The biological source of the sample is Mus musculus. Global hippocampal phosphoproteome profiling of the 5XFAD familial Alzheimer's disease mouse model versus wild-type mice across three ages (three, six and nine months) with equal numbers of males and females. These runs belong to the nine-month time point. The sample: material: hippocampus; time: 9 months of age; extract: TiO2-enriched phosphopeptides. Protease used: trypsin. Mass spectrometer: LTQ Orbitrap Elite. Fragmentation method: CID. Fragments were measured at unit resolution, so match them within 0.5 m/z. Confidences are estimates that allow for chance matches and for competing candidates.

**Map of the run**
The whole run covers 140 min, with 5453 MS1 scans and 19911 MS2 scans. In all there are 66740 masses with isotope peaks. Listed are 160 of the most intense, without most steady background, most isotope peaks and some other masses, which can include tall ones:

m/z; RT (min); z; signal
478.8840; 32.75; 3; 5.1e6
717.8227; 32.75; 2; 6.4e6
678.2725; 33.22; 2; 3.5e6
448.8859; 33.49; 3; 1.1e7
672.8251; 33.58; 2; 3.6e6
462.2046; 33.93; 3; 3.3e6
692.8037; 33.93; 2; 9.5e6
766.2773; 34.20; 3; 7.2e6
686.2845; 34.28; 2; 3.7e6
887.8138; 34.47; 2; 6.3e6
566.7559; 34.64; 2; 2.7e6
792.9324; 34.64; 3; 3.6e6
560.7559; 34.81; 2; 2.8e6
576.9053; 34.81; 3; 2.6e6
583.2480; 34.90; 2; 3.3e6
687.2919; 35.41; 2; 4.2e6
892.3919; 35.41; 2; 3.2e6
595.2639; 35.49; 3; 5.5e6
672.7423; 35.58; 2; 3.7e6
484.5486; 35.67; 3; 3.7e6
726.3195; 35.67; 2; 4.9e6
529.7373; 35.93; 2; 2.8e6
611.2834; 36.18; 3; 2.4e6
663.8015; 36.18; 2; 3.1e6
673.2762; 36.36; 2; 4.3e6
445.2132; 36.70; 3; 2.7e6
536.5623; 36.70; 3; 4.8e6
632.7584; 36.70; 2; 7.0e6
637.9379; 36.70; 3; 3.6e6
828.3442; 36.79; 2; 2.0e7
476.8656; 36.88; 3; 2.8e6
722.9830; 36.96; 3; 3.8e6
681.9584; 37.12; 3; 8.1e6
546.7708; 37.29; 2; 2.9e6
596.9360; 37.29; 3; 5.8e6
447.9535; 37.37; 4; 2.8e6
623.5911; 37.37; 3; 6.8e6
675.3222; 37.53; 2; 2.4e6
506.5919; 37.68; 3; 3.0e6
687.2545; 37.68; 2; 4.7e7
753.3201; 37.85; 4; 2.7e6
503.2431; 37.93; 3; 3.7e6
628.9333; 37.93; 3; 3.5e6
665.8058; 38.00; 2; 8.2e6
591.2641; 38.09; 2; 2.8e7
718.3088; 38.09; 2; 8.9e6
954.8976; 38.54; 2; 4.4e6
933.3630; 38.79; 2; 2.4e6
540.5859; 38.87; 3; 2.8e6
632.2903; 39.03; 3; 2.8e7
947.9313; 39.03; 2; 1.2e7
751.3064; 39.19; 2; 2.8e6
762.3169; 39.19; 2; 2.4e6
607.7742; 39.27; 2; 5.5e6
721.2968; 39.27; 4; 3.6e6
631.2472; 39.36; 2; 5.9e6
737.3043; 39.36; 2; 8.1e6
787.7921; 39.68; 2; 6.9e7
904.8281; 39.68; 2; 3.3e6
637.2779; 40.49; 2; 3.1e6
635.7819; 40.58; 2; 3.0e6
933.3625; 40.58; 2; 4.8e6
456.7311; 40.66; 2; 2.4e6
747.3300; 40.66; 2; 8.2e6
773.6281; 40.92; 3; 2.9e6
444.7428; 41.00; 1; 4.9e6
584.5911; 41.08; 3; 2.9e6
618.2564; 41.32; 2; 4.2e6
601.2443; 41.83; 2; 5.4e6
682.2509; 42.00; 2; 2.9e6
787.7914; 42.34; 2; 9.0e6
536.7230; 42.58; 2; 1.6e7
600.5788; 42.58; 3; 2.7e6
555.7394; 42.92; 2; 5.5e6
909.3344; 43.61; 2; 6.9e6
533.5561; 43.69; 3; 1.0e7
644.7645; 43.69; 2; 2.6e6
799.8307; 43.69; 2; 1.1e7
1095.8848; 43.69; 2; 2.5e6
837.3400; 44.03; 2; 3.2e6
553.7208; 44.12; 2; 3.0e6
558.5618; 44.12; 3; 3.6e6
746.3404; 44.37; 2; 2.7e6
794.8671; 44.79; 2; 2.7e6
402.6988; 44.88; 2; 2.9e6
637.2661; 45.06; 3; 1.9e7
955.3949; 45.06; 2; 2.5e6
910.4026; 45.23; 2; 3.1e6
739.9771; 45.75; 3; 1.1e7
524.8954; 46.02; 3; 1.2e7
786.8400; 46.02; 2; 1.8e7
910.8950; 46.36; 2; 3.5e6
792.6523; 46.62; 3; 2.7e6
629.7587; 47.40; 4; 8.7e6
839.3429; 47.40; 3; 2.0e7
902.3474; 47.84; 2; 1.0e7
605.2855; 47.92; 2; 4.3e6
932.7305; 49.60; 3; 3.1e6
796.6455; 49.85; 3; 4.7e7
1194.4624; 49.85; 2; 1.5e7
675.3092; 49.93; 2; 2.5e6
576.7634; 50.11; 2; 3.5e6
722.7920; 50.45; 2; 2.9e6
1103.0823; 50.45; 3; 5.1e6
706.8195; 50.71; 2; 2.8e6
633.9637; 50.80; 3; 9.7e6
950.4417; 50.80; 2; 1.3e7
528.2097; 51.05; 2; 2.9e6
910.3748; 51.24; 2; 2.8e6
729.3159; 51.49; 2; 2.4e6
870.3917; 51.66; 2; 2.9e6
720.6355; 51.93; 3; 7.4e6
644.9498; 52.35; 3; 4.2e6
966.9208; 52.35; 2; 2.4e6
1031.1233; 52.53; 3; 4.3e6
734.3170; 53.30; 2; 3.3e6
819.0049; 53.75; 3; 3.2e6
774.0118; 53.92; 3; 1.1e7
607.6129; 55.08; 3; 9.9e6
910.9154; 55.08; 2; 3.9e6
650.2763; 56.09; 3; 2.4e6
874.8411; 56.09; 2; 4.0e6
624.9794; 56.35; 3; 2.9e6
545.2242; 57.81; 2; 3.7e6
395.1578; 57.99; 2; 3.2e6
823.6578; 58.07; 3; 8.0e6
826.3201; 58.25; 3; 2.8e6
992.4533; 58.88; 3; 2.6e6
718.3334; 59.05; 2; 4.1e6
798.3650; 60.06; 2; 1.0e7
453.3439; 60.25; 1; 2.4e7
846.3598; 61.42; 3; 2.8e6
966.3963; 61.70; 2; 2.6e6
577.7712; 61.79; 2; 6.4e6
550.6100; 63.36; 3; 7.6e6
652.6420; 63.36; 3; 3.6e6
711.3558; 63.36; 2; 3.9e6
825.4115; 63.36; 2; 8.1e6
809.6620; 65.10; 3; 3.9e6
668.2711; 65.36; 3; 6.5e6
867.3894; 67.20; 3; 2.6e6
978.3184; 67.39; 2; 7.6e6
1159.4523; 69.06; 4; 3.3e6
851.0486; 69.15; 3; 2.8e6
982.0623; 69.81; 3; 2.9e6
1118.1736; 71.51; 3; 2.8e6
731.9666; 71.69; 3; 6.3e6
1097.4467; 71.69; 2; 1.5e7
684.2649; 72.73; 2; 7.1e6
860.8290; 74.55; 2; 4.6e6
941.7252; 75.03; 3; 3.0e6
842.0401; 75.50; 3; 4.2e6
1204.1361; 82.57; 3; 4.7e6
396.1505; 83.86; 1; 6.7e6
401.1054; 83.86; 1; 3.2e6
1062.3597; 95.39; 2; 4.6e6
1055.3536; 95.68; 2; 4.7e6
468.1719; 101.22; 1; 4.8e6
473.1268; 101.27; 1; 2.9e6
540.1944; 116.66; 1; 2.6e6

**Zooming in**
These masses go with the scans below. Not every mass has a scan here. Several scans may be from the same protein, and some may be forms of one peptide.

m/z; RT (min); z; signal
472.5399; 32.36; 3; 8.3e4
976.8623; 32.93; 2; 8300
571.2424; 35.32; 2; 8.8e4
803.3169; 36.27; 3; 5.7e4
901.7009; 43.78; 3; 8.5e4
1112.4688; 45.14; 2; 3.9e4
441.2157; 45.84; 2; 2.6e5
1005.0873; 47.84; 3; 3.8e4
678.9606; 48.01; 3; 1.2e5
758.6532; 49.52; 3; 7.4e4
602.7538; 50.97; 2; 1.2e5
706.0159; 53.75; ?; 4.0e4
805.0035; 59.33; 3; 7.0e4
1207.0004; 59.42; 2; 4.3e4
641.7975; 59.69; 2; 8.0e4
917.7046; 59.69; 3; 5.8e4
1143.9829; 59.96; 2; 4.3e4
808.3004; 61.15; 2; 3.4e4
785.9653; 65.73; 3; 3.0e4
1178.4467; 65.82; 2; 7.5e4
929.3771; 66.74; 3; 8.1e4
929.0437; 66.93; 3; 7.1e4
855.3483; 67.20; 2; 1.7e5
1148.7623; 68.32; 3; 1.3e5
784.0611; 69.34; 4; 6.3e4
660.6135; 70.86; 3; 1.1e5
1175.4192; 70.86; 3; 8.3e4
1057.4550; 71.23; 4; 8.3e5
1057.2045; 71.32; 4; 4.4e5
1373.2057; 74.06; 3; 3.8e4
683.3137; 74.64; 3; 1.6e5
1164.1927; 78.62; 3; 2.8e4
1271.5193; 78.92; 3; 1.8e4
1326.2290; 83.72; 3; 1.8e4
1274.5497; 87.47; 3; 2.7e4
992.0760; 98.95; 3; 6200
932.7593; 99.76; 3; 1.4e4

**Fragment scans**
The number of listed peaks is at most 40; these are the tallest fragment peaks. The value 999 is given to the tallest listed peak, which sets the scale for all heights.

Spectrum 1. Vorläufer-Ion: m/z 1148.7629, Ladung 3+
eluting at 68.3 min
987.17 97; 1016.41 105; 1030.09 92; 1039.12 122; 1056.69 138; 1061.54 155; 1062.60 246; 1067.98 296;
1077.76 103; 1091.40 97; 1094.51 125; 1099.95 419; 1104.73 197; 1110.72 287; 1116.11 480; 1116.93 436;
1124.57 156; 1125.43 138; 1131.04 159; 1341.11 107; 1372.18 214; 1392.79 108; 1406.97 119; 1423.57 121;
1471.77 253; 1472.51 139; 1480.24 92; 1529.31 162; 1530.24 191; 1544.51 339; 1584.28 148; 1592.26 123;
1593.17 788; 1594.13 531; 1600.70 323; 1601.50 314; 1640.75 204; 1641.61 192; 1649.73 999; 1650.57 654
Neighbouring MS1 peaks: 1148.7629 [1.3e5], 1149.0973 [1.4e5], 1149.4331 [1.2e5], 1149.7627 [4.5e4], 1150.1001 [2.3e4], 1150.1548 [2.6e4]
What each peak is: 1016.41 (y10-H3PO4) | 1062.60 (b28(3+)) | 1110.72 (y29(3+)) | 1116.11 (prec-H3PO4(3+)) | 1392.79 (y24(2+)) | 1406.97 (b24(2+)) | 1471.77 (b25(2+)) | 1480.24 (b26-H3PO4(2+)) | 1529.31 (b26(2+)) | 1530.24 (y27-H3PO4(2+)) | 1544.51 (b28-H3PO4(2+)) | 1584.28 (b28-H2O(2+)) | 1593.17 (b28(2+)) | 1600.70 (b29-H3PO4(2+)) | 1640.75 (b29-H2O(2+)) | 1649.73 (b29(2+))
Top hit: DDGDEEGLLTHS[+79.9663]EEELEHSQDT[+79.9663]DAEDGALQ
Reliability: outside chance
Competing matches: DDGDEEGLLT[+79.9663]HSEEELEHSQDT[+79.9663]DAEDGALQ - outside chance; DDGDEEGLLTHSEEELEHS[+79.9663]QDT[+79.9663]DAEDGALQ - outside chance; DDGDEEGLLTHS[+79.9663]EEELEHS[+79.9663]QDTDAEDGALQ - outside chance
The fragments leave the site open.

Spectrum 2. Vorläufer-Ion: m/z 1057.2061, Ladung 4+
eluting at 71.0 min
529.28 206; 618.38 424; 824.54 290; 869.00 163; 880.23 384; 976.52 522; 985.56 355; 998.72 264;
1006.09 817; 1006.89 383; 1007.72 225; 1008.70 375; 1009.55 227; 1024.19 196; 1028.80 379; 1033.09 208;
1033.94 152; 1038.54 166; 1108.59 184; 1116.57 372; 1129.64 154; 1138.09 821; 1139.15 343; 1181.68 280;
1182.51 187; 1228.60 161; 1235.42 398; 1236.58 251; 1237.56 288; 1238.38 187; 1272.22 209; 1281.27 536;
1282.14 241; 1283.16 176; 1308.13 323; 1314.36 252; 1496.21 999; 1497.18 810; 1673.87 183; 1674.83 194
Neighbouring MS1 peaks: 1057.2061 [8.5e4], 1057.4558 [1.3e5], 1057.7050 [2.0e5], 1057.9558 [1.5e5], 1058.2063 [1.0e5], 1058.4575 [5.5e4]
What each peak is: 529.28 (y4) | 618.38 (y10(2+)) | 869.00 (b17(2+)) | 880.23 (y7) | 976.52 (b19(2+)) | 1006.09 (y17(2+)) | 1033.09 (prec-H3PO4(4+)) | 1108.59 (b21(2+)) | 1138.09 (y19(2+)) | 1181.68 (y20(2+)) | 1235.42 (y10) | 1236.58 (y10 13C) | 1272.22 (y22-H2O(2+)) | 1281.27 (y22(2+)) | 1496.21 (b28(2+)) | 1673.87 (b31(2+))
Top hit: ASQPS[+79.9663]PPAQEAGYSTLAQSYTPDHPSELPEEPSS[+79.9663]PQER
Reliability: uncertain
Competing matches: ASQPSPPAQEAGY[+79.9663]STLAQSYTPDHPSELPEEPSS[+79.9663]PQER - outside chance; AS[+79.9663]QPSPPAQEAGYSTLAQSYTPDHPSELPEEPSS[+79.9663]PQER - outside chance; ASQPS[+79.9663]PPAQEAGYSTLAQSYTPDHPSELPEEPS[+79.9663]SPQER - outside chance
The fragments leave the site open.

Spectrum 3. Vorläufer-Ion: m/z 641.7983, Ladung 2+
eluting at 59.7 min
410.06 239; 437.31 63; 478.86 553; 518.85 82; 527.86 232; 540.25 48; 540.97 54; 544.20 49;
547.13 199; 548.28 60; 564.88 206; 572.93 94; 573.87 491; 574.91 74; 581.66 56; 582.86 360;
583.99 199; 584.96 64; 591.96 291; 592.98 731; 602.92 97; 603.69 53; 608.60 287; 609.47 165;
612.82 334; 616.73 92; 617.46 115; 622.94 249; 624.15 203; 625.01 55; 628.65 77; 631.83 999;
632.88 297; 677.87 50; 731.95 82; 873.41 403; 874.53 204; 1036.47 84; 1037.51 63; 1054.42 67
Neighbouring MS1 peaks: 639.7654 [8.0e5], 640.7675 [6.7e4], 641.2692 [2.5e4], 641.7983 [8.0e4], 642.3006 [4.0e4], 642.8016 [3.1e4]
What each peak is: 410.06 (b3) | 437.31 (y7(2+)) | 478.86 (y8-H3PO4(2+)) | 518.85 (y8-H2O(2+)) | 527.86 (y8(2+)) | 547.13 (y4) | 548.28 (y4 13C) | 592.98 (prec-H3PO4(2+)) | 873.41 (y7) | 874.53 (y7 13C) | 1036.47 (y8-H2O) | 1054.42 (y8)
Top hit: DLT[+79.9663]PTQC[+57.0215]VLR
Reliability: secure

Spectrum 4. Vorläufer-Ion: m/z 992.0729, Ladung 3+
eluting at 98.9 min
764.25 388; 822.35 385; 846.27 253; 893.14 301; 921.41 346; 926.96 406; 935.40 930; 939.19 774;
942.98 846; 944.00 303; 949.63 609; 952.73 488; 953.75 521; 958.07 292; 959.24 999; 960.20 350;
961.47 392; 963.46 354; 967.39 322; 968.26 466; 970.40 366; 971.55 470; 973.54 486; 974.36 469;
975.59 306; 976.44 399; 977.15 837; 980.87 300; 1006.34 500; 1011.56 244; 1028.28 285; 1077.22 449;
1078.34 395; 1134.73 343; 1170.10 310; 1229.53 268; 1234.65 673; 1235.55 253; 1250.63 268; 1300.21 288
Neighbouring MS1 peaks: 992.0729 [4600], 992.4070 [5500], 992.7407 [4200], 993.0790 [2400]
What each peak is: 822.35 (y7) | 893.14 (b16(2+)) | 935.40 (y8) | 949.63 (b17(2+)) | 959.24 (prec-H3PO4(3+)) | 971.55 (b19-H3PO4(2+)) | 980.87 (y19-H3PO4(2+)) | 1006.34 (y9) | 1011.56 (b19-H2O(2+)) | 1028.28 (b20-H3PO4(2+)) | 1077.22 (b20(2+) or y10) | 1134.73 (b21(2+)) | 1170.10 (b22(2+)) | 1234.65 (b23(2+)) | 1300.21 (b24(2+))
Top hit: SEPSS[+79.9663]PDHGSS[+79.9663]AIEQDLAALDAEMTQK
Reliability: outside chance
Competing matches: SEPSS[+79.9663]PDHGS[+79.9663]SAIEQDLAALDAEMTQK - outside chance; SEPS[+79.9663]S[+79.9663]PDHGSSAIEQDLAALDAEMTQK - outside chance; S[+79.9663]EPSS[+79.9663]PDHGSSAIEQDLAALDAEMTQK - outside chance
The fragments leave the site open.

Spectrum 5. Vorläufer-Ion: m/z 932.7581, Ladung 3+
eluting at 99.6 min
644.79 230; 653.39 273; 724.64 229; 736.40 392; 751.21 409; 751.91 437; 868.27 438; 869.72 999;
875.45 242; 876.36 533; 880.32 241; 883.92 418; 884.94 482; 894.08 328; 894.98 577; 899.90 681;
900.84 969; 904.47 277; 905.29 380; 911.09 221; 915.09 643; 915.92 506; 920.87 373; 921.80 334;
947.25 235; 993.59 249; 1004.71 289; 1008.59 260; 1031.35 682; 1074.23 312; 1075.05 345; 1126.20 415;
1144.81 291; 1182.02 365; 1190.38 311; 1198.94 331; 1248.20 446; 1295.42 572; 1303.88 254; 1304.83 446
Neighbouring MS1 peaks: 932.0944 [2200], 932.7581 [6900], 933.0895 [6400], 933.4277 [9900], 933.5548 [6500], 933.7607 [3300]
What each peak is: 653.39 (y5) | 736.40 (b7) | 751.21 (y13(2+)) | 904.47 (b9) | 915.09 (b17(2+)) | 947.25 (y16(2+)) | 1031.35 (y18(2+))
Top hit: DEPPPLSPAPLT[+79.9663]PAT[+79.9663]PSSLDPFFSR
Reliability: outside chance
Competing matches: DEPPPLSPAPLT[+79.9663]PATPSS[+79.9663]LDPFFSR - outside chance; DEPPPLSPAPLT[+79.9663]PATPS[+79.9663]SLDPFFSR - outside chance
The fragments leave the site open.

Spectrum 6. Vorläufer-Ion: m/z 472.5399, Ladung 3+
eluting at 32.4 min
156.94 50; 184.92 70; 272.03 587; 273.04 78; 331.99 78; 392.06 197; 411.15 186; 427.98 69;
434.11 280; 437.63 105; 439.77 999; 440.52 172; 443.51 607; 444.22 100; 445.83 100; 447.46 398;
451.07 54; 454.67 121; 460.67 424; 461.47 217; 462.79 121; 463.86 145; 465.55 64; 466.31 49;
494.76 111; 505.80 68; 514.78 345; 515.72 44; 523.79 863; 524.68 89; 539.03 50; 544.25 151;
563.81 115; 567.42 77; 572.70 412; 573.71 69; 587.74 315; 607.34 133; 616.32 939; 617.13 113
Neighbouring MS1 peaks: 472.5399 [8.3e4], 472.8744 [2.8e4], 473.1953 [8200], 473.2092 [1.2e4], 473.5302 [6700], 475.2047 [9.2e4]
What each peak is: 184.92 (b2) | 272.03 (y2) | 331.99 (y5(2+)) | 439.77 (prec-H3PO4(3+)) | 443.51 (y12(3+)) | 445.83 (b9(2+) or y8-H3PO4(2+)) | 451.07 (y7(2+)) | 494.76 (y8(2+)) | 523.79 (b11-H3PO4(2+)) | 544.25 (y9(2+)) | 563.81 (b11-H2O(2+)) | 567.42 (y11-H3PO4(2+)) | 572.70 (b11(2+)) | 587.74 (y10(2+)) | 607.34 (y11-H2O(2+)) | 616.32 (y11(2+) or b7)
Top hit: SPGSVSTHHSS[+79.9663]PR
Reliability: favoured
Competing matches: SPGSVS[+79.9663]THHSSPR - outside chance; SPGS[+79.9663]VSTHHSSPR - outside chance
The fragments leave the site open.

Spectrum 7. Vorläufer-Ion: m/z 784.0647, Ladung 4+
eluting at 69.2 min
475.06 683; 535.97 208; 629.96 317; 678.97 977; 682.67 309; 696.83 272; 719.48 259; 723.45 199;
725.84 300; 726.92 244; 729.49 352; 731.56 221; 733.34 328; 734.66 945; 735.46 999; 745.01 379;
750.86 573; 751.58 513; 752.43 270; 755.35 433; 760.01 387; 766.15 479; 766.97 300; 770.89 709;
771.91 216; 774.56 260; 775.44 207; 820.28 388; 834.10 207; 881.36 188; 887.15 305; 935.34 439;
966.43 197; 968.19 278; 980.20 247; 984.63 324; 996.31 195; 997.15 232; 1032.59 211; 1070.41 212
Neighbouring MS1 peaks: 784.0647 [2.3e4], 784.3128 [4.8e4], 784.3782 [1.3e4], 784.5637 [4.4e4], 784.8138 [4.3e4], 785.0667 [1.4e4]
What each peak is: 475.06 (y4) | 733.34 (y6) | 820.28 (y7) | 935.34 (b17-H3PO4(2+)) | 984.63 (b17(2+)) | 1032.59 (y17(2+)) | 1070.41 (b10)
Top hit: EGTQASEGYFS[+79.9663]QSQEEEFAQSEEPC[+57.0215]AK
Reliability: outside chance
Competing matches: EGTQASEGYFSQS[+79.9663]QEEEFAQSEEPC[+57.0215]AK - outside chance
The fragments leave the site open.

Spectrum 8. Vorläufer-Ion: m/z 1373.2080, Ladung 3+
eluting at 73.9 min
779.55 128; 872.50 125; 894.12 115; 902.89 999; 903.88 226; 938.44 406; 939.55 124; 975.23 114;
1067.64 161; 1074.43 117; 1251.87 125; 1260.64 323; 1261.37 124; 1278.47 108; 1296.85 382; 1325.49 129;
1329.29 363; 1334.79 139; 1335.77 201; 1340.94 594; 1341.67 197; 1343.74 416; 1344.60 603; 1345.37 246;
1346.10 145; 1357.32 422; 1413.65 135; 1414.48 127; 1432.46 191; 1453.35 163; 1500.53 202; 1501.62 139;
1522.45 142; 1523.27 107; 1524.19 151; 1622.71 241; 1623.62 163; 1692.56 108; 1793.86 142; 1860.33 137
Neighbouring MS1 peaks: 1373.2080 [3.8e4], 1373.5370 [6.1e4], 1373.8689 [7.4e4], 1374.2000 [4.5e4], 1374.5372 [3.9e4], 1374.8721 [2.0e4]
What each peak is: none
Top hit: no reliable match

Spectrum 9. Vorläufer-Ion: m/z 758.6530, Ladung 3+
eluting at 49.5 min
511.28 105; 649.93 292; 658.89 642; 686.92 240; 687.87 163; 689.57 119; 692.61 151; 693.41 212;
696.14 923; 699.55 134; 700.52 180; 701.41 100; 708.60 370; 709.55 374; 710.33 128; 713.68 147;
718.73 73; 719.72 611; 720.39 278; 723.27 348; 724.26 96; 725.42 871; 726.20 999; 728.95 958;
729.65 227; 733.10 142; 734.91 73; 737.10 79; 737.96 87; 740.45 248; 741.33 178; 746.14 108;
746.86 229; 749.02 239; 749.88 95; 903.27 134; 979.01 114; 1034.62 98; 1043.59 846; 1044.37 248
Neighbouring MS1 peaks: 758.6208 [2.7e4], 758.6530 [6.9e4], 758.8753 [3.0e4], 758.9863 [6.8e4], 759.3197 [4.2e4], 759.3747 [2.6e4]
What each peak is: 696.14 (y7 or b19(3+)) | 720.39 (y14(2+) or y20(3+)) | 726.20 (prec-H3PO4(3+)) | 733.10 (b13(2+)) | 737.10 (b7-H3PO4) | 979.01 (b18(2+)) | 1034.62 (b19-H2O(2+)) | 1043.59 (b19(2+))
Top hit: DHRTS[+79.9663]ASDVDADNNHLGAEVA
Reliability: uncertain
Competing matches: DHRTSAS[+79.9663]DVDADNNHLGAEVA - outside chance; DHRT[+79.9663]SASDVDADNNHLGAEVA - outside chance
The fragments leave the site open.

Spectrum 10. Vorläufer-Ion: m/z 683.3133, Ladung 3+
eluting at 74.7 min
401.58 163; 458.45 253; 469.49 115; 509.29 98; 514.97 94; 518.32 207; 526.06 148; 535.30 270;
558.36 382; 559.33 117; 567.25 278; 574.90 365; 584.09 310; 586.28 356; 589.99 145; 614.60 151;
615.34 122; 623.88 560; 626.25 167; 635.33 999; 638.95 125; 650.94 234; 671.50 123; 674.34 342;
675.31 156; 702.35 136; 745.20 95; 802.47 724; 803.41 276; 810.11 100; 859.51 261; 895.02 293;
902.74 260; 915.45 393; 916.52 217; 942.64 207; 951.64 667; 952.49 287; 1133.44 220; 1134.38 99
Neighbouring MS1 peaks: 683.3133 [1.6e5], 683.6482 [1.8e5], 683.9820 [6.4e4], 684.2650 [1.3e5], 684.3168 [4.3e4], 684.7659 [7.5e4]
What each peak is: 458.45 (y8(2+)) | 514.97 (y9(2+)) | 518.32 (b9-H3PO4(2+)) | 558.36 (y10(2+)) | 567.25 (b9(2+)) | 574.90 (b10-H3PO4(2+)) | 623.88 (b10(2+)) | 638.95 (b11-H3PO4(2+)) | 650.94 (prec-H3PO4(3+)) | 674.34 (y6) | 675.31 (y6 13C) | 745.20 (b12(2+)) | 802.47 (y7) | 803.41 (y7 13C) | 810.11 (b13(2+)) | 859.51 (b14(2+)) | 895.02 (b15(2+)) | 902.74 (b16-H3PO4(2+)) | 915.45 (y8) | 916.52 (y8 13C) | 942.64 (b16-H2O(2+)) | 951.64 (b16(2+)) | 1133.44 (b9) | 1134.38 (b9 13C)
Top hit: KET[+79.9663]S[+79.9663]PETSLIQDEVALK
Reliability: uncertain
Competing matches: KETS[+79.9663]PET[+79.9663]SLIQDEVALK - outside chance; KETS[+79.9663]PETS[+79.9663]LIQDEVALK - outside chance
The fragments leave the site open.

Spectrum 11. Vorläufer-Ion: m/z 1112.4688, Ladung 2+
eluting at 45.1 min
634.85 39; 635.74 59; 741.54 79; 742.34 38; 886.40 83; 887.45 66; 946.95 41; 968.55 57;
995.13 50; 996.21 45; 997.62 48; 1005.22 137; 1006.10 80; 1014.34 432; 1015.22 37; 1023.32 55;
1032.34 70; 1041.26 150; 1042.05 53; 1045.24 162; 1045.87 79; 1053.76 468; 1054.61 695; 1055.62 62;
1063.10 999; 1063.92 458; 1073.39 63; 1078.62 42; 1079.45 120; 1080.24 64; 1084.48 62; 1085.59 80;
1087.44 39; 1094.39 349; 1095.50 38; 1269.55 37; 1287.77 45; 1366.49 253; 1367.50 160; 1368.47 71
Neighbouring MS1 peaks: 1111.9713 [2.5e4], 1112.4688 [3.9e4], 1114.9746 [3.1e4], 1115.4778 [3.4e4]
What each peak is: none
Top hit: no peptide assigned

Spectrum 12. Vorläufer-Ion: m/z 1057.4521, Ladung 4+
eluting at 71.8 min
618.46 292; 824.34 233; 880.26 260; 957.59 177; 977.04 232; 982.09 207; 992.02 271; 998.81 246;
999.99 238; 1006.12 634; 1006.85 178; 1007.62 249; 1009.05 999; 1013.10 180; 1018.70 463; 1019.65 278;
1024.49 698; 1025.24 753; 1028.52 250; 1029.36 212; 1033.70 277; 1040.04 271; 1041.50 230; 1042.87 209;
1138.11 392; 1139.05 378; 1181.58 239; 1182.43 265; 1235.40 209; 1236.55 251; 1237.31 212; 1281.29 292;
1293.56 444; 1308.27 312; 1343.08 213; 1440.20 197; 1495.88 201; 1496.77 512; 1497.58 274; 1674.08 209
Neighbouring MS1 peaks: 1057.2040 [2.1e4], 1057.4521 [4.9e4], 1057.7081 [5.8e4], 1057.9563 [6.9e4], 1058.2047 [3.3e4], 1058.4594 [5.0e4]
What each peak is: 880.26 (y7) | 992.02 (y8-NH3) | 1006.12 (y17(2+)) | 1009.05 (y8) | 1138.11 (y9) | 1181.58 (y20(2+)) | 1235.40 (y10) | 1495.88 (b28(2+) or b29-H3PO4(2+)) | 1674.08 (b31(2+))
Top hit: ASQPS[+79.9663]PPAQEAGYSTLAQSYTPDHPSELPEEPSS[+79.9663]PQER selected as M+1
Reliability: uncertain
Competing matches: AS[+79.9663]QPSPPAQEAGYSTLAQSYTPDHPSELPEEPSS[+79.9663]PQER selected as M+1 - outside chance; ASQPS[+79.9663]PPAQEAGYSTLAQSYTPDHPSELPEEPS[+79.9663]SPQER selected as M+1 - outside chance; ASQPSPPAQEAGYS[+79.9663]TLAQSYTPDHPSELPEEPSS[+79.9663]PQER selected as M+1 - outside chance
The fragments leave the site open.

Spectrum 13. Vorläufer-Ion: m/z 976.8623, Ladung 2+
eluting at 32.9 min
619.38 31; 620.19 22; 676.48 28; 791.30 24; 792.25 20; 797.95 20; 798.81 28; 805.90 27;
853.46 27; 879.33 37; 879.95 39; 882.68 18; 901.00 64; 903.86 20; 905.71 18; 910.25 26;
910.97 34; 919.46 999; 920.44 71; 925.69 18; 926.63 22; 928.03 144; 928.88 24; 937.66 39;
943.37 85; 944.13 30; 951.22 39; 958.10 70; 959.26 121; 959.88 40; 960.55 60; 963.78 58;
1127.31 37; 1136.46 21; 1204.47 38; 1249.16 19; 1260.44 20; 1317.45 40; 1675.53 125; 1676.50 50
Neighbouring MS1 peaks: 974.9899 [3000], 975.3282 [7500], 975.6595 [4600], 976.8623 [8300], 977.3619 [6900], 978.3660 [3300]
What each peak is: 619.38 (y5) | 676.48 (b6-NH3) | 791.30 (b7-NH3) | 919.46 (b8-H2O) | 928.03 (prec-H3PO4(2+)) | 937.66 (b8) | 1127.31 (y9-H2O) | 1317.45 (b11-NH3) | 1675.53 (b14-NH3) | 1676.50 (b14-NH3 13C)
Top hit: QLQHGEDEDS[+79.9663]DNEDNK
Reliability: probable

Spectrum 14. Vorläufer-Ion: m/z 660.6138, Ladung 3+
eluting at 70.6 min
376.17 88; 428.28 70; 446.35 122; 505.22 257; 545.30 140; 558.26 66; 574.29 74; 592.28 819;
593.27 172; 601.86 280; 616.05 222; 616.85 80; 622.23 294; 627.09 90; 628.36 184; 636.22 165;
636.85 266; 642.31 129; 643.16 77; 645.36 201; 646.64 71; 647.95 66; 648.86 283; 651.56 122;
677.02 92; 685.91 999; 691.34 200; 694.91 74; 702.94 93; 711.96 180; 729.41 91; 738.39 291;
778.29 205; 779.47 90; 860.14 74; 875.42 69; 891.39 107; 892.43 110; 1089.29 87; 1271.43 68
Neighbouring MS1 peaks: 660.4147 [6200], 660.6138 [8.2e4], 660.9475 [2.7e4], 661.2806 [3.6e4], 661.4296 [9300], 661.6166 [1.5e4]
What each peak is: 376.17 (y3) | 446.35 (y8(2+)) | 505.22 (y4) | 545.30 (b10(2+)) | 558.26 (b5) | 574.29 (y5-H2O) | 592.28 (y5) | 593.27 (y5 13C) | 601.86 (b11(2+)) | 628.36 (prec-H3PO4(3+)) | 636.22 (b12-H2O(2+)) | 645.36 (b12(2+)) | 685.91 (b13-H2O(2+)) | 691.34 (y6) | 694.91 (b13(2+)) | 702.94 (y13-H2O(2+)) | 711.96 (y13(2+)) | 729.41 (b14-H2O(2+)) | 738.39 (b14(2+)) | 778.29 (y7) | 779.47 (y7 13C) | 860.14 (b16(2+)) | 891.39 (y8) | 1089.29 (b10) | 1271.43 (b12-H2O)
Top hit: DSSTS[+79.9663]PGDYVLSVSENSR
Reliability: uncertain
Competing matches: DSS[+79.9663]TSPGDYVLSVSENSR - outside chance; DS[+79.9663]STSPGDYVLSVSENSR - outside chance; DSST[+79.9663]SPGDYVLSVSENSR - outside chance
The fragments leave the site open.

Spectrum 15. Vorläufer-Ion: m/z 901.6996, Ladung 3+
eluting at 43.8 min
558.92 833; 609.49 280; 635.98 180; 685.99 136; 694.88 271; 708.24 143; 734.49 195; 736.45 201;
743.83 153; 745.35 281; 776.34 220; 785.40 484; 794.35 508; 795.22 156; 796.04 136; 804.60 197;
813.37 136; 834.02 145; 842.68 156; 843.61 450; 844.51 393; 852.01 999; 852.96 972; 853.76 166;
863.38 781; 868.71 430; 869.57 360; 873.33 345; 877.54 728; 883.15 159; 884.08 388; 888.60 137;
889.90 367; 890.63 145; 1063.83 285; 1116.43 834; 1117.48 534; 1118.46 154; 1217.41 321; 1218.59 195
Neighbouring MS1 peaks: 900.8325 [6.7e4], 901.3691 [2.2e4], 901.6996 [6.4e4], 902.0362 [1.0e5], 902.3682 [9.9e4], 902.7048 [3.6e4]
What each peak is: 558.92 (y9(2+)) | 609.49 (y10(2+)) | 694.88 (b15-H3PO4(2+)) | 708.24 (b14(2+)) | 743.83 (b15(2+)) | 745.35 (b16-H3PO4(2+)) | 776.34 (y6) | 785.40 (b16-H2O(2+)) | 794.35 (b16(2+)) | 834.02 (b17-H2O(2+)) | 842.68 (b17(2+)) | 1116.43 (y9) | 1117.48 (y9 13C) | 1217.41 (y10) | 1218.59 (y10 13C)
Top hit: SADAGS[+79.9663]QKDSDDSAATPQDETIEER
Reliability: outside chance
Competing matches: S[+79.9663]ADAGSQKDSDDSAATPQDETIEER - outside chance; SADAGSQKDS[+79.9663]DDSAATPQDETIEER - outside chance; SADAGSQKDSDDS[+79.9663]AATPQDETIEER - outside chance
The fragments leave the site open.

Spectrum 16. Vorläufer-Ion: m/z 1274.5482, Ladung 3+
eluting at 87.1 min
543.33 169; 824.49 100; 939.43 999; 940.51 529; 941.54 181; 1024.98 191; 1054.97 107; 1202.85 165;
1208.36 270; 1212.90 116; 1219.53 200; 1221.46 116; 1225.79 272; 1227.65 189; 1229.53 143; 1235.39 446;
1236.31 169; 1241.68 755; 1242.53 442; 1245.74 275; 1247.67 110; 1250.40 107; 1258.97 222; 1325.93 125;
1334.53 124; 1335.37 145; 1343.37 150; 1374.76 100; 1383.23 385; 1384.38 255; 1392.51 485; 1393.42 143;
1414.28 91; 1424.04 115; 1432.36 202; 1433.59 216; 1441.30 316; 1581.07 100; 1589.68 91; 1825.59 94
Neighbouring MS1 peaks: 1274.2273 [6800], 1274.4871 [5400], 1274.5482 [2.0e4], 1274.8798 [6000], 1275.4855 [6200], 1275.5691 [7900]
What each peak is: 543.33 (y5) | 824.49 (y8-H2O) | 939.43 (y9) | 940.51 (y9 13C) | 1219.53 (b12) | 1241.68 (prec-H3PO4(3+)) | 1245.74 (b23(2+)) | 1250.40 (y22(2+)) | 1335.37 (b25-H3PO4(2+)) | 1392.51 (b26-H3PO4(2+)) | 1414.28 (y25(2+)) | 1441.30 (b26(2+))
Top hit: GHDLSPLASDILTNTS[+79.9663]GS[+79.9663]M[+15.9949]DEGDDYLPPTTPAVEK selected as M+2
Reliability: outside chance
Competing matches: GHDLS[+79.9663]PLASDILTNTSGS[+79.9663]M[+15.9949]DEGDDYLPPTTPAVEK selected as M+2 - outside chance; GHDLS[+79.9663]PLASDILTNTS[+79.9663]GSM[+15.9949]DEGDDYLPPTTPAVEK selected as M+2 - outside chance; GHDLS[+79.9663]PLAS[+79.9663]DILTNTSGSM[+15.9949]DEGDDYLPPTTPAVEK selected as M+2 - outside chance
The fragments leave the site open.

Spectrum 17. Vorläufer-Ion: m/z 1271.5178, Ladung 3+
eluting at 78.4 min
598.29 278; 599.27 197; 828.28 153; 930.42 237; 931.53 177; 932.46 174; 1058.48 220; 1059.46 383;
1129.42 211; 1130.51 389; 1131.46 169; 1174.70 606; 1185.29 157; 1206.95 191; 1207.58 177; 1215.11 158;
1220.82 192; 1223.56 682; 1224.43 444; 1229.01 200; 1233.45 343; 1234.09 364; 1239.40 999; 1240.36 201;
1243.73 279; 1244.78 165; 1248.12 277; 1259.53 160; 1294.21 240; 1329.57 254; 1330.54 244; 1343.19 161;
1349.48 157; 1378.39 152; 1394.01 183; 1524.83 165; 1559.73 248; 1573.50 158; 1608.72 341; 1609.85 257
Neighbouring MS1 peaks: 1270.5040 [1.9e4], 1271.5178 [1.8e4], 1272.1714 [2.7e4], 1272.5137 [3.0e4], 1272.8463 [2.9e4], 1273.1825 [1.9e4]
What each peak is: 1243.73 (y23-H2O(2+)) | 1608.72 (y15-H2O or b14-NH3)
Top hit: EYGSQEGKHEYDDSSEEQSAEDSYEASPGSETQR selected as M+1
Reliability: uncertain

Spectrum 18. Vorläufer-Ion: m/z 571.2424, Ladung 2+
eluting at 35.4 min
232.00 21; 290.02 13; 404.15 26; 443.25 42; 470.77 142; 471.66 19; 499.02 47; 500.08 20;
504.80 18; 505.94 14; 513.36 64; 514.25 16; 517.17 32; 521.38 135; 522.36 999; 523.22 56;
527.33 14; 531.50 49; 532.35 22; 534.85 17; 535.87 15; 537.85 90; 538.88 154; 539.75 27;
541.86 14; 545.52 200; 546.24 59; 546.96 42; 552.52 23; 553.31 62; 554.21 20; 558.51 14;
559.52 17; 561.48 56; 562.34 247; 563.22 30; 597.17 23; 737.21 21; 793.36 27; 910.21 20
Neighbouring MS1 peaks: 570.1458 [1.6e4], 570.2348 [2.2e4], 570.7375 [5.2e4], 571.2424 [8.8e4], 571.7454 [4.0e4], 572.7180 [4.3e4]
What each peak is: 232.00 (y2) | 499.02 (b4-H3PO4) | 500.08 (b4-H3PO4 13C) | 522.36 (prec-H3PO4(2+)) | 545.52 (y5) | 562.34 (prec-H2O(2+)) | 597.17 (b4) | 910.21 (b7)
Top hit: WSRS[+79.9663]PSEGR
Reliability: favoured
Competing matches: WSRSPS[+79.9663]EGR - outside chance
The fragments leave the site open.

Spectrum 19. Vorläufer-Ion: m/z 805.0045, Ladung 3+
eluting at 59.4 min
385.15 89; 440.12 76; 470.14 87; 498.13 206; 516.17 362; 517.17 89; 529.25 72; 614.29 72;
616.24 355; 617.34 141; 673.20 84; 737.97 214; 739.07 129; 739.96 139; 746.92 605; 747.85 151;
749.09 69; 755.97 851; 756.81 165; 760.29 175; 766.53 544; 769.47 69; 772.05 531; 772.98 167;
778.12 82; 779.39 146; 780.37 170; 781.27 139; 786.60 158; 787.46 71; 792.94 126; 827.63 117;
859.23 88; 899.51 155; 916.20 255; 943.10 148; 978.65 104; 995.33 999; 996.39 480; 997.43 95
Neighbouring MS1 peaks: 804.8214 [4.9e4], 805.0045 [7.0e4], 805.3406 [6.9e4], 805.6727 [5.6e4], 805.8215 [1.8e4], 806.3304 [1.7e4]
What each peak is: 440.12 (b4-H2O) | 529.25 (b5) | 616.24 (b6) | 617.34 (b6 13C) | 673.20 (y5) | 760.29 (y6) | 772.05 (prec-H3PO4(3+)) | 778.12 (b16(2+)) | 827.63 (b17(2+)) | 859.23 (y7) | 899.51 (y17(2+)) | 916.20 (y8) | 943.10 (y18(2+)) | 978.65 (y19(2+)) | 995.33 (b10-NH3) | 996.39 (b10-NH3 13C)
Top hit: EEQAASPVAEDVGDVGVSS[+79.9663]DDEK
Reliability: uncertain
Competing matches: EEQAASPVAEDVGDVGVS[+79.9663]SDDEK - outside chance
The fragments leave the site open.

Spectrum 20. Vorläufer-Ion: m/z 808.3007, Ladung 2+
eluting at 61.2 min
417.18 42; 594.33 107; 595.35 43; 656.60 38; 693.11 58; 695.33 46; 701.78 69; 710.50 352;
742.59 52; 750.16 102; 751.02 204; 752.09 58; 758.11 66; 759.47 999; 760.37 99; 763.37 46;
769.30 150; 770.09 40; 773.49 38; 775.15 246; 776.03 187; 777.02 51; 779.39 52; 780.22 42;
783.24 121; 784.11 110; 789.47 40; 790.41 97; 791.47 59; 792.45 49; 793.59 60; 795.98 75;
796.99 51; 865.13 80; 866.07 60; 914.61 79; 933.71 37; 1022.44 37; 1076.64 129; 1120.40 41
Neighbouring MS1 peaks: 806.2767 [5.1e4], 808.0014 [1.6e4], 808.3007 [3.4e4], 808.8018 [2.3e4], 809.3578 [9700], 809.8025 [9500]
What each peak is: 417.18 (y3) | 695.33 (y5) | 759.47 (prec-H3PO4(2+)) | 775.15 (b6-NH3) | 1022.44 (y8-H3PO4) | 1120.40 (y8)
Top hit: NS[+79.9663]TLS[+79.9663]EEDYIER
Reliability: uncertain
Competing matches: NST[+79.9663]LS[+79.9663]EEDYIER - outside chance
The fragments leave the site open.

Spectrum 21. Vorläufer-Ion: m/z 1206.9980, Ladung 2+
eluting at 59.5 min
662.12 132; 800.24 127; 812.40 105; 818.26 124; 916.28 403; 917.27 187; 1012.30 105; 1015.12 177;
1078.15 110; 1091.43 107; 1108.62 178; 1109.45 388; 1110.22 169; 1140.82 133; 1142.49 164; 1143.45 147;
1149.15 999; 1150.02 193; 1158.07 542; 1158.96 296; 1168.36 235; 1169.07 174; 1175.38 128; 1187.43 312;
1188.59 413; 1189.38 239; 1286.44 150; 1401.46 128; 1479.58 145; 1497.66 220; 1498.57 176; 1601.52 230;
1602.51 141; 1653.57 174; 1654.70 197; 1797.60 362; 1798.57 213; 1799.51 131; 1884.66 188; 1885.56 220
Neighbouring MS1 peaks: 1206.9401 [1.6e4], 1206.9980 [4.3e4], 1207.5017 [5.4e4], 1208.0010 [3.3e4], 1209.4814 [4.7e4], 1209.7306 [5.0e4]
What each peak is: 662.12 (y6-H3PO4) | 812.40 (b8) | 818.26 (y8-H3PO4) | 916.28 (y8) | 1012.30 (b10) | 1015.12 (y9) | 1078.15 (y21(2+)) | 1109.45 (b11-H2O) | 1142.49 (y22(2+)) | 1158.07 (prec-H3PO4(2+)) | 1187.43 (y11) | 1188.59 (y12-H3PO4) | 1286.44 (y12) | 1401.46 (y13) | 1479.58 (b15-H2O) | 1497.66 (b15) | 1498.57 (b15 13C) | 1601.52 (y15) | 1653.57 (b17) | 1654.70 (b17 13C) | 1797.60 (y17) | 1798.57 (y17 13C) | 1884.66 (y18) | 1885.56 (y18 13C)
Top hit: EEQAASPVAEDVGDVGVSS[+79.9663]DDEK
Reliability: uncertain
Competing matches: EEQAASPVAEDVGDVGVS[+79.9663]SDDEK - uncertain
The fragments leave the site open.

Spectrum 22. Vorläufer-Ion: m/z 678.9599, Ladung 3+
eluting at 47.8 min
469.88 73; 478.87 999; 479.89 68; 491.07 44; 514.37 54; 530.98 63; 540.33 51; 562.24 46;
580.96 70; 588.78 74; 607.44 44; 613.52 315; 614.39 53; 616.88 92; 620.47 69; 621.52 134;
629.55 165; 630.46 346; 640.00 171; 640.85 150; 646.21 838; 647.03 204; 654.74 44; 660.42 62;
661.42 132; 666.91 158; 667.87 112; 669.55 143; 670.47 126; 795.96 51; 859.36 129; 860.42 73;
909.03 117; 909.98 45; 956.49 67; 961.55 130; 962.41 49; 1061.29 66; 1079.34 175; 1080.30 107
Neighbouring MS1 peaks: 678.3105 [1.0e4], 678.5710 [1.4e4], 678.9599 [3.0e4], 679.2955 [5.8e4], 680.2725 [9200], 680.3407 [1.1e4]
What each peak is: 478.87 (y10(2+)) | 514.37 (y11(2+)) | 562.24 (y6) | 646.21 (prec-H3PO4(3+)) | 795.96 (y16(2+)) | 859.36 (y9) | 909.03 (y18-H2O(2+) or b18(2+)) | 956.49 (y10) | 961.55 (y19(2+)) | 1061.29 (b10-H2O) | 1079.34 (b10) | 1080.30 (b10 13C)
Top hit: ISEDSN[+0.9840]HGS[+79.9663]APPSLASDAAK
Reliability: uncertain

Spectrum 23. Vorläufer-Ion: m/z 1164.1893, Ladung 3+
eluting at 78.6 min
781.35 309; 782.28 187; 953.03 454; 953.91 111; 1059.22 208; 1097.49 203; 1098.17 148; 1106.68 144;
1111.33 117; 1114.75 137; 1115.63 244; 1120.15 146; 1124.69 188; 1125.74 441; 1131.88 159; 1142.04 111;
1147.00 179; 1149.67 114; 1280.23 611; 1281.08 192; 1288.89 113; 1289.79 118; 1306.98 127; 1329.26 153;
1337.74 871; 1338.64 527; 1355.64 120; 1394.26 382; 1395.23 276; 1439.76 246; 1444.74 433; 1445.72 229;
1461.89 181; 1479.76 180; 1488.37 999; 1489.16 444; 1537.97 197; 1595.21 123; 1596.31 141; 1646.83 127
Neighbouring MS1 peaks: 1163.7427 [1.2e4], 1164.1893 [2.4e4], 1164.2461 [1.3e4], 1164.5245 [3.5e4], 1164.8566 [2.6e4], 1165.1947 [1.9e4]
What each peak is: 781.35 (y7) | 782.28 (y7 13C) | 953.03 (y17(2+)) | 1059.22 (y19(2+)) | 1131.88 (prec-H3PO4(3+)) | 1280.23 (y24(2+)) | 1288.89 (y25-H3PO4(2+)) | 1306.98 (b26-H3PO4(2+)) | 1337.74 (y25(2+)) | 1355.64 (b26(2+) or b27-H3PO4(2+)) | 1394.26 (y26(2+)) | 1444.74 (y27(2+)) | 1488.37 (y28(2+)) | 1537.97 (y29(2+)) | 1595.21 (y30(2+) or b31-H3PO4(2+))
Top hit: TVTDVSTIDGNAAELVS[+79.9663]GRPLSDTTEPSS[+79.9663]PEGK
Reliability: outside chance
Competing matches: TVTDVSTIDGNAAELVSGRPLS[+79.9663]DTTEPSS[+79.9663]PEGK - outside chance; TVTDVSTIDGNAAELVSGRPLSDT[+79.9663]TEPSS[+79.9663]PEGK - outside chance; TVTDVSTIDGNAAELVS[+79.9663]GRPLSDTTEPS[+79.9663]SPEGK - outside chance
The fragments leave the site open.

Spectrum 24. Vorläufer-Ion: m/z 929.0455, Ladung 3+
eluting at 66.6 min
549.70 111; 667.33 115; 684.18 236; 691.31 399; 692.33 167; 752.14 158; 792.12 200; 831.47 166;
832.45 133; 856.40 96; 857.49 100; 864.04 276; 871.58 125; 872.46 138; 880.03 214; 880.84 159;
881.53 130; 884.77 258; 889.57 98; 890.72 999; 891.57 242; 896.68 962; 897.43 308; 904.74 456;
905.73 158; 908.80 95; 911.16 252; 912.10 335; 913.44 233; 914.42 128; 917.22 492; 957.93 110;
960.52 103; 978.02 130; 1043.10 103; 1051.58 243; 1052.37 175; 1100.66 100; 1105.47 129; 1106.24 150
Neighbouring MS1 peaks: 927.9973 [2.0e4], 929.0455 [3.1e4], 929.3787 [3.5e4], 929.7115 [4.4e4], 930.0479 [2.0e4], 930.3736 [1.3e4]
What each peak is: 667.33 (b6-NH3) | 684.18 (b6 or y12(2+)) | 691.31 (y7) | 692.33 (y7 13C) | 792.12 (y14(2+)) | 831.47 (b7) | 872.46 (y8) | 896.68 (prec-H3PO4(3+)) | 913.44 (y17(2+)) | 960.52 (b8) | 978.02 (y18(2+)) | 1051.58 (y19(2+))
Top hit: QSQIQVFEDGADTTS[+79.9663]PET[+79.9663]PDSSASK
Reliability: uncertain
Competing matches: QSQIQVFEDGADT[+79.9663]TSPET[+79.9663]PDSSASK - outside chance; QSQIQVFEDGADTT[+79.9663]SPET[+79.9663]PDSSASK - outside chance; QSQIQVFEDGADTT[+79.9663]S[+79.9663]PETPDSSASK - outside chance
The fragments leave the site open.

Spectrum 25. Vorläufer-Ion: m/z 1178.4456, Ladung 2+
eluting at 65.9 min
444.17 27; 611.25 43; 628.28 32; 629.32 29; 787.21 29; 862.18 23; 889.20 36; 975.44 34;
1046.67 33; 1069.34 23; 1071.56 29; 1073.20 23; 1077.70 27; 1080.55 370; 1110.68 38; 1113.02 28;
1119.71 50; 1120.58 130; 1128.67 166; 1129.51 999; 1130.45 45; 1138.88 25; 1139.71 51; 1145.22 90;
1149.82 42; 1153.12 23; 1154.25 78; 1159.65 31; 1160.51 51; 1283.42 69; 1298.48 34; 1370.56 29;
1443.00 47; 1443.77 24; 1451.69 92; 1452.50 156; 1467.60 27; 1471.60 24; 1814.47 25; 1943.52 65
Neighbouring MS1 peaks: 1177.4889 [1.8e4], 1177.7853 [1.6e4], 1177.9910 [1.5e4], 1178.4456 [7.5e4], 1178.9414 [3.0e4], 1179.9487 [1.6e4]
What each peak is: 444.17 (y4) | 611.25 (y6-NH3) | 628.28 (y6) | 862.18 (b9-H3PO4) | 889.20 (b8) | 975.44 (b10-H3PO4) | 1073.20 (b10) | 1129.51 (prec-H3PO4(2+)) | 1283.42 (y11) | 1298.48 (y12-H3PO4) | 1467.60 (y13) | 1814.47 (b17-H3PO4) | 1943.52 (b18-H3PO4)
Top hit: YAGS[+79.9663]GEEDALS[+79.9663]EEDDLAEPAK
Reliability: probable

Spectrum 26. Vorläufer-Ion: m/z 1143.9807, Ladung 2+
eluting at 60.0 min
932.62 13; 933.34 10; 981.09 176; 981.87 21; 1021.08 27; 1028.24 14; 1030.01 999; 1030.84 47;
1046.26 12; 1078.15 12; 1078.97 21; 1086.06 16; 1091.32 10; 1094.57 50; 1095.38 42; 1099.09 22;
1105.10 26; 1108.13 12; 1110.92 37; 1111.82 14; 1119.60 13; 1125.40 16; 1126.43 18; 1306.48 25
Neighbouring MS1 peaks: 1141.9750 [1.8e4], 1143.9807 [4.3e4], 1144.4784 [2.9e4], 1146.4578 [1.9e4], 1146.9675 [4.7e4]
What each peak is: 981.09 (y18-H3PO4(2+)) | 1030.01 (y18(2+))
Top hit: EVPPPPVEES[+79.9663]EEEDDDGLPK
Reliability: uncertain

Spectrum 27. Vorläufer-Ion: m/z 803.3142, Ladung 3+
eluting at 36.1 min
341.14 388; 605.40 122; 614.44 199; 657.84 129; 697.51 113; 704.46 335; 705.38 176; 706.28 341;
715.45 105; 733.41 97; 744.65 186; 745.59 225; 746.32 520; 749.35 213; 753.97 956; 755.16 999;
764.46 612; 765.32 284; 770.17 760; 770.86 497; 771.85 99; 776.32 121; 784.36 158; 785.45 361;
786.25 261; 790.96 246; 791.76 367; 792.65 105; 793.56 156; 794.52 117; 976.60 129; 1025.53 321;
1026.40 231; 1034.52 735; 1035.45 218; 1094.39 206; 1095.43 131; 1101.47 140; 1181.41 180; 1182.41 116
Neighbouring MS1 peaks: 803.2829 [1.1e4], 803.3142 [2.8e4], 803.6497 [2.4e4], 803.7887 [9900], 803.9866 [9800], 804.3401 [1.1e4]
What each peak is: 341.14 (y3) | 605.40 (b12-H2O(2+)) | 614.44 (b12(2+)) | 657.84 (b13(2+)) | 770.86 (prec-H3PO4(3+)) | 785.45 (b16-H2O(2+)) | 1025.53 (b20-H2O(2+)) | 1034.52 (b20(2+)) | 1094.39 (y10) | 1095.43 (y10 13C) | 1181.41 (y11) | 1182.41 (y11 13C)
Top hit: TGSEHNGPM[+15.9949]DGQSGSETS[+79.9663]PDPPK
Reliability: uncertain
Competing matches: TGSEHNGPM[+15.9949]DGQSGSET[+79.9663]SPDPPK - outside chance; TGSEHNGPM[+15.9949]DGQSGS[+79.9663]ETSPDPPK - outside chance
The fragments leave the site open.

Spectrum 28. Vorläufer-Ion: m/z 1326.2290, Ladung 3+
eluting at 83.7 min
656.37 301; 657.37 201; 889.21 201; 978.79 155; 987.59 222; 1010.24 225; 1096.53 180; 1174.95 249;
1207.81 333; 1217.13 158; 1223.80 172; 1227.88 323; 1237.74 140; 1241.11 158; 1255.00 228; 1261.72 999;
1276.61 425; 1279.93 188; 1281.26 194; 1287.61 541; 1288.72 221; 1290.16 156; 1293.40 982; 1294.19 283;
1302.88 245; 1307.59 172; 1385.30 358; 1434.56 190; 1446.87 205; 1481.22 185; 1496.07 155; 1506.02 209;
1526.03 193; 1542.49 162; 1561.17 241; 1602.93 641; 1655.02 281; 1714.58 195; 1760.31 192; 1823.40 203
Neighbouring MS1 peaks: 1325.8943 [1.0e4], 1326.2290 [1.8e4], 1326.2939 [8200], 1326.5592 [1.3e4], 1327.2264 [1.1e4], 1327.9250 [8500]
What each peak is: 656.37 (y6) | 987.59 (y9) | 1207.81 (y22(2+)) | 1261.72 (b10) | 1287.61 (y12) | 1288.72 (y12 13C) | 1293.40 (prec-H3PO4(3+)) | 1496.07 (b27-H3PO4(2+)) | 1561.17 (b28-H3PO4(2+)) | 1823.40 (b32(2+))
Top hit: IDEPNT[+79.9663]PYHNMIGDDEDAYSDSEGNEVMTPDILAK selected as M+1
Reliability: uncertain
Competing matches: IDEPNTPYHNMIGDDEDAYS[+79.9663]DSEGNEVMTPDILAK selected as M+1 - outside chance; IDEPNTPYHNMIGDDEDAYSDS[+79.9663]EGNEVMTPDILAK selected as M+1 - outside chance
The fragments leave the site open.

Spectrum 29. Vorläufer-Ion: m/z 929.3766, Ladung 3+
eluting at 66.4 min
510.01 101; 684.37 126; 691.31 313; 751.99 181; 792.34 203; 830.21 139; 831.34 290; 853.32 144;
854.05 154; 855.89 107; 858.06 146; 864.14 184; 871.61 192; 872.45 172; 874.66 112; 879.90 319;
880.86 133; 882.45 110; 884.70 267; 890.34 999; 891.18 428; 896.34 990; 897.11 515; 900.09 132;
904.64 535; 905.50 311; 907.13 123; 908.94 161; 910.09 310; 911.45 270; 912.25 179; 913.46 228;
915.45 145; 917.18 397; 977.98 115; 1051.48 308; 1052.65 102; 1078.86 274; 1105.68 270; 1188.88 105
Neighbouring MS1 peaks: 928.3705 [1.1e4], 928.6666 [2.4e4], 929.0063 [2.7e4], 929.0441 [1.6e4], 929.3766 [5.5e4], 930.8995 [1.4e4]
What each peak is: 684.37 (b6) | 691.31 (y7) | 751.99 (b14-H2O(2+)) | 831.34 (b7) | 855.89 (y16(2+)) | 896.34 (prec-H3PO4(3+)) | 913.46 (y17(2+)) | 977.98 (y18(2+)) | 1051.48 (y19(2+))
Top hit: QSQIQVFEDGADTTS[+79.9663]PET[+79.9663]PDSSASK selected as M+1
Reliability: outside chance
Competing matches: QSQIQVFEDGADT[+79.9663]TS[+79.9663]PETPDSSASK selected as M+1 - outside chance; QSQIQVFEDGADTT[+79.9663]S[+79.9663]PETPDSSASK selected as M+1 - outside chance; QSQIQVFEDGADTT[+79.9663]SPET[+79.9663]PDSSASK selected as M+1 - outside chance
The fragments leave the site open.

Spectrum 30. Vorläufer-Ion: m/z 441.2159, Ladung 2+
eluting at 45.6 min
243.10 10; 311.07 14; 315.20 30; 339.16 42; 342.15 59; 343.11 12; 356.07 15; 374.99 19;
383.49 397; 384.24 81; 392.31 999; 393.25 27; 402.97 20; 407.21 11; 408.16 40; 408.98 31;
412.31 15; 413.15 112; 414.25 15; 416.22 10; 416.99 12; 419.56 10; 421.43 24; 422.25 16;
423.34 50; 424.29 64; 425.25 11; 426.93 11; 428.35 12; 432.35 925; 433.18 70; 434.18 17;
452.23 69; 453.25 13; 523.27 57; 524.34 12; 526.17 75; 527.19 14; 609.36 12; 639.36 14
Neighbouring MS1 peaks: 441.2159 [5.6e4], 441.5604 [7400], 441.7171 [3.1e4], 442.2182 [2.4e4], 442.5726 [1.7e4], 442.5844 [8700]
What each peak is: 315.20 (y3-H3PO4) | 339.16 (b3-NH3) | 342.15 (y2) | 392.31 (prec-H3PO4(2+)) | 413.15 (y3) | 414.25 (y3 13C) | 432.35 (prec-H2O(2+)) | 452.23 (b4-NH3) | 453.25 (b4-NH3 13C) | 523.27 (b5-NH3) | 524.34 (b5-NH3 13C) | 526.17 (y4) | 527.19 (y4 13C)
Top hit: QNLLAS[+79.9663]R
Reliability: probable

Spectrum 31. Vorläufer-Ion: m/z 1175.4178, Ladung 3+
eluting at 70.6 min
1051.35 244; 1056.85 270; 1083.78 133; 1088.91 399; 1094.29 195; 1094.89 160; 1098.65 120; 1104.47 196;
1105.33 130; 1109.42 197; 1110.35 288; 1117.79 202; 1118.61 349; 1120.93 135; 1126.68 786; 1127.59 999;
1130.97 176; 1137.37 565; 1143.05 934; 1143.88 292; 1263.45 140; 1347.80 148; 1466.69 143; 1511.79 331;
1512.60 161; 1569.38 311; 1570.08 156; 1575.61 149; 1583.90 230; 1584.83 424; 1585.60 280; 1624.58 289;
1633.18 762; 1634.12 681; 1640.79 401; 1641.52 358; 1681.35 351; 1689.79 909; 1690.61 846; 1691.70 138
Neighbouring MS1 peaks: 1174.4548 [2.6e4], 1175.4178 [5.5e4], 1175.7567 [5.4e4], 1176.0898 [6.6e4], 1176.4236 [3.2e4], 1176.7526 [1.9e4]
What each peak is: 1098.65 (b18(2+)) | 1137.37 (y29(3+)) | 1143.05 (prec-H3PO4(3+)) | 1263.45 (b21(2+)) | 1347.80 (y22(2+)) | 1466.69 (y13) | 1511.79 (b25(2+)) | 1569.38 (b26(2+)) | 1570.08 (y27-H3PO4(2+)) | 1633.18 (b28(2+)) | 1640.79 (b29-H3PO4(2+)) | 1689.79 (b29(2+))
Top hit: DDGDEEGLLT[+79.9663]HS[+79.9663]EEELEHSQDT[+79.9663]DAEDGALQ
Reliability: outside chance
Competing matches: DDGDEEGLLTHS[+79.9663]EEELEHS[+79.9663]QDT[+79.9663]DAEDGALQ - outside chance; DDGDEEGLLT[+79.9663]HSEEELEHS[+79.9663]QDT[+79.9663]DAEDGALQ - outside chance; DDGDEEGLLT[+79.9663]HS[+79.9663]EEELEHS[+79.9663]QDTDAEDGALQ - outside chance
The fragments leave the site open.

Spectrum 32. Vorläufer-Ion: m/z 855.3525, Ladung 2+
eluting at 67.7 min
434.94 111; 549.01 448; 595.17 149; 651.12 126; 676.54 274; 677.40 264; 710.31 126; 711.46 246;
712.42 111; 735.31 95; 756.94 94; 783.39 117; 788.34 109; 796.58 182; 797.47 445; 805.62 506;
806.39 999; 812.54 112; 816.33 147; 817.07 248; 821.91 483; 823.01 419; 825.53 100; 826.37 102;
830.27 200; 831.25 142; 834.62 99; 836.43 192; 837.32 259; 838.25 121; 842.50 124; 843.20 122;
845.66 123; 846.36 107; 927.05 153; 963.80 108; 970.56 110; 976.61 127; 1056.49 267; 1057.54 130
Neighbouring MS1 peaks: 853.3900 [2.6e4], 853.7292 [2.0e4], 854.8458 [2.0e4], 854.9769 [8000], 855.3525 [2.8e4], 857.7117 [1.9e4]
What each peak is: 595.17 (y4) | 710.31 (y5) | 788.34 (b8-H3PO4) | 805.62 (prec-H3PO4(2+)) | 826.37 (y13(2+)) | 845.66 (prec-H2O(2+)) | 970.56 (y7)
Top hit: GSES[+79.9663]PNSFLDQEYR selected as M+1
Reliability: uncertain
Competing matches: GS[+79.9663]ESPNSFLDQEYR selected as M+1 - outside chance
The fragments leave the site open.

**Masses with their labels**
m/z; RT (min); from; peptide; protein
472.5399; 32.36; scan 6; SPGSVSTHHSS[+79.9663]PR (site uncertain); Magi2
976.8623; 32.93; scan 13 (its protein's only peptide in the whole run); QLQHGEDEDS[+79.9663]DNEDNK; Mybbp1a (rests on one peptide)
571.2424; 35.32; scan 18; WSRS[+79.9663]PSEGR (uncertain); Cacna1a, if the peptide is right
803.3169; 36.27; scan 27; TGSEHNGPM[+15.9949]DGQSGSETS[+79.9663]PDPPK (only a guess); Hspa4l, if the peptide is right
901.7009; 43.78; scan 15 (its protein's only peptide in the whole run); SADAGS[+79.9663]QKDSDDSAATPQDETIEER (only a guess); Trio, if the peptide is right (rests on one peptide)
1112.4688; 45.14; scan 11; unknown; -
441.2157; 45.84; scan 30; QNLLAS[+79.9663]R; Cacna1a (or a close relative)
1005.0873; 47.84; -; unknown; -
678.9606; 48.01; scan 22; ISEDSN[+0.9840]HGS[+79.9663]APPSLASDAAK (uncertain); Plcb1, if the peptide is right
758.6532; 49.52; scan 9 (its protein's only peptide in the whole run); DHRTS[+79.9663]ASDVDADNNHLGAEVA (site uncertain); Sema4a (rests on one peptide)
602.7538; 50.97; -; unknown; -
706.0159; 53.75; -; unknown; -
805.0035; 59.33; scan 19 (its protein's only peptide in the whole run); EEQAASPVAEDVGDVGVSS[+79.9663]DDEK (site uncertain); Lpin2 (rests on one peptide)
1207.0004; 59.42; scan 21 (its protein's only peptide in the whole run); EEQAASPVAEDVGDVGVSS[+79.9663]DDEK (site uncertain); Lpin2 (rests on one peptide)
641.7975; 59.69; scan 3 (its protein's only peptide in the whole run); DLT[+79.9663]PTQC[+57.0215]VLR; Map3k12 (rests on one peptide)
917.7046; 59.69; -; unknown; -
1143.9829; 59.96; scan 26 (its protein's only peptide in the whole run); EVPPPPVEES[+79.9663]EEEDDDGLPK (uncertain); Antxr1, if the peptide is right (rests on one peptide)
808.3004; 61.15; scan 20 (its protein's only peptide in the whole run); NS[+79.9663]TLS[+79.9663]EEDYIER (uncertain); Bnip3, if the peptide is right (rests on one peptide)
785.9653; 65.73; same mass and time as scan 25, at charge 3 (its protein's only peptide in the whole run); YAGS[+79.9663]GEEDALS[+79.9663]EEDDLAEPAK; Tut7 (rests on one peptide)
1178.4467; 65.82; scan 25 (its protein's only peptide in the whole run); YAGS[+79.9663]GEEDALS[+79.9663]EEDDLAEPAK; Tut7 (rests on one peptide)
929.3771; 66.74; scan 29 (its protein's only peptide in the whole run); QSQIQVFEDGADTTS[+79.9663]PET[+79.9663]PDSSASK selected as M+1 (only a guess); Dctn1, if the peptide is right (rests on one peptide)
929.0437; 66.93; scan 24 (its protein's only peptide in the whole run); QSQIQVFEDGADTTS[+79.9663]PET[+79.9663]PDSSASK (uncertain); Dctn1, if the peptide is right (rests on one peptide)
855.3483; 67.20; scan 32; GSES[+79.9663]PNSFLDQEYR selected as M+1 (uncertain); Cnksr2, if the peptide is right
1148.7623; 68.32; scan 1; DDGDEEGLLTHS[+79.9663]EEELEHSQDT[+79.9663]DAEDGALQ (only a guess); Raly, if the peptide is right
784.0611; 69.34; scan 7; EGTQASEGYFS[+79.9663]QSQEEEFAQSEEPC[+57.0215]AK (only a guess); Dbn1, if the peptide is right
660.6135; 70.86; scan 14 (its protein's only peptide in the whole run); DSSTS[+79.9663]PGDYVLSVSENSR (site uncertain); Crk (rests on one peptide)
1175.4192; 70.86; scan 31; DDGDEEGLLT[+79.9663]HS[+79.9663]EEELEHSQDT[+79.9663]DAEDGALQ (only a guess); Raly, if the peptide is right
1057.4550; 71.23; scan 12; ASQPS[+79.9663]PPAQEAGYSTLAQSYTPDHPSELPEEPSS[+79.9663]PQER selected as M+1 (only a guess); Map2, if the peptide is right
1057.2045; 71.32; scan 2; ASQPS[+79.9663]PPAQEAGYSTLAQSYTPDHPSELPEEPSS[+79.9663]PQER (only a guess); Map2, if the peptide is right
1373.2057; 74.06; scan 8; unknown; -
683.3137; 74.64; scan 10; KET[+79.9663]S[+79.9663]PETSLIQDEVALK (site uncertain); Map2
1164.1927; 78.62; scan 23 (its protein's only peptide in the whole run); TVTDVSTIDGNAAELVS[+79.9663]GRPLSDTTEPSS[+79.9663]PEGK (only a guess); Pakap, if the peptide is right (rests on one peptide)
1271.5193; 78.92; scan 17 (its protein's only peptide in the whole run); EYGSQEGKHEYDDSSEEQSAEDSYEASPGSETQR selected as M+1 (uncertain); Rbm10, if the peptide is right (rests on one peptide)
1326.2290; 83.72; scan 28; IDEPNT[+79.9663]PYHNMIGDDEDAYSDSEGNEVMTPDILAK selected as M+1 (only a guess); Ppp1r2, if the peptide is right
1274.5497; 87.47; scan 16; GHDLSPLASDILTNTS[+79.9663]GS[+79.9663]M[+15.9949]DEGDDYLPPTTPAVEK selected as M+2 (only a guess); Map2, if the peptide is right
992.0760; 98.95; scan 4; SEPSS[+79.9663]PDHGSS[+79.9663]AIEQDLAALDAEMTQK (only a guess); Plcb1, if the peptide is right
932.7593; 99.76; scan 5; DEPPPLSPAPLT[+79.9663]PAT[+79.9663]PSSLDPFFSR (only a guess); Huwe1, if the peptide is right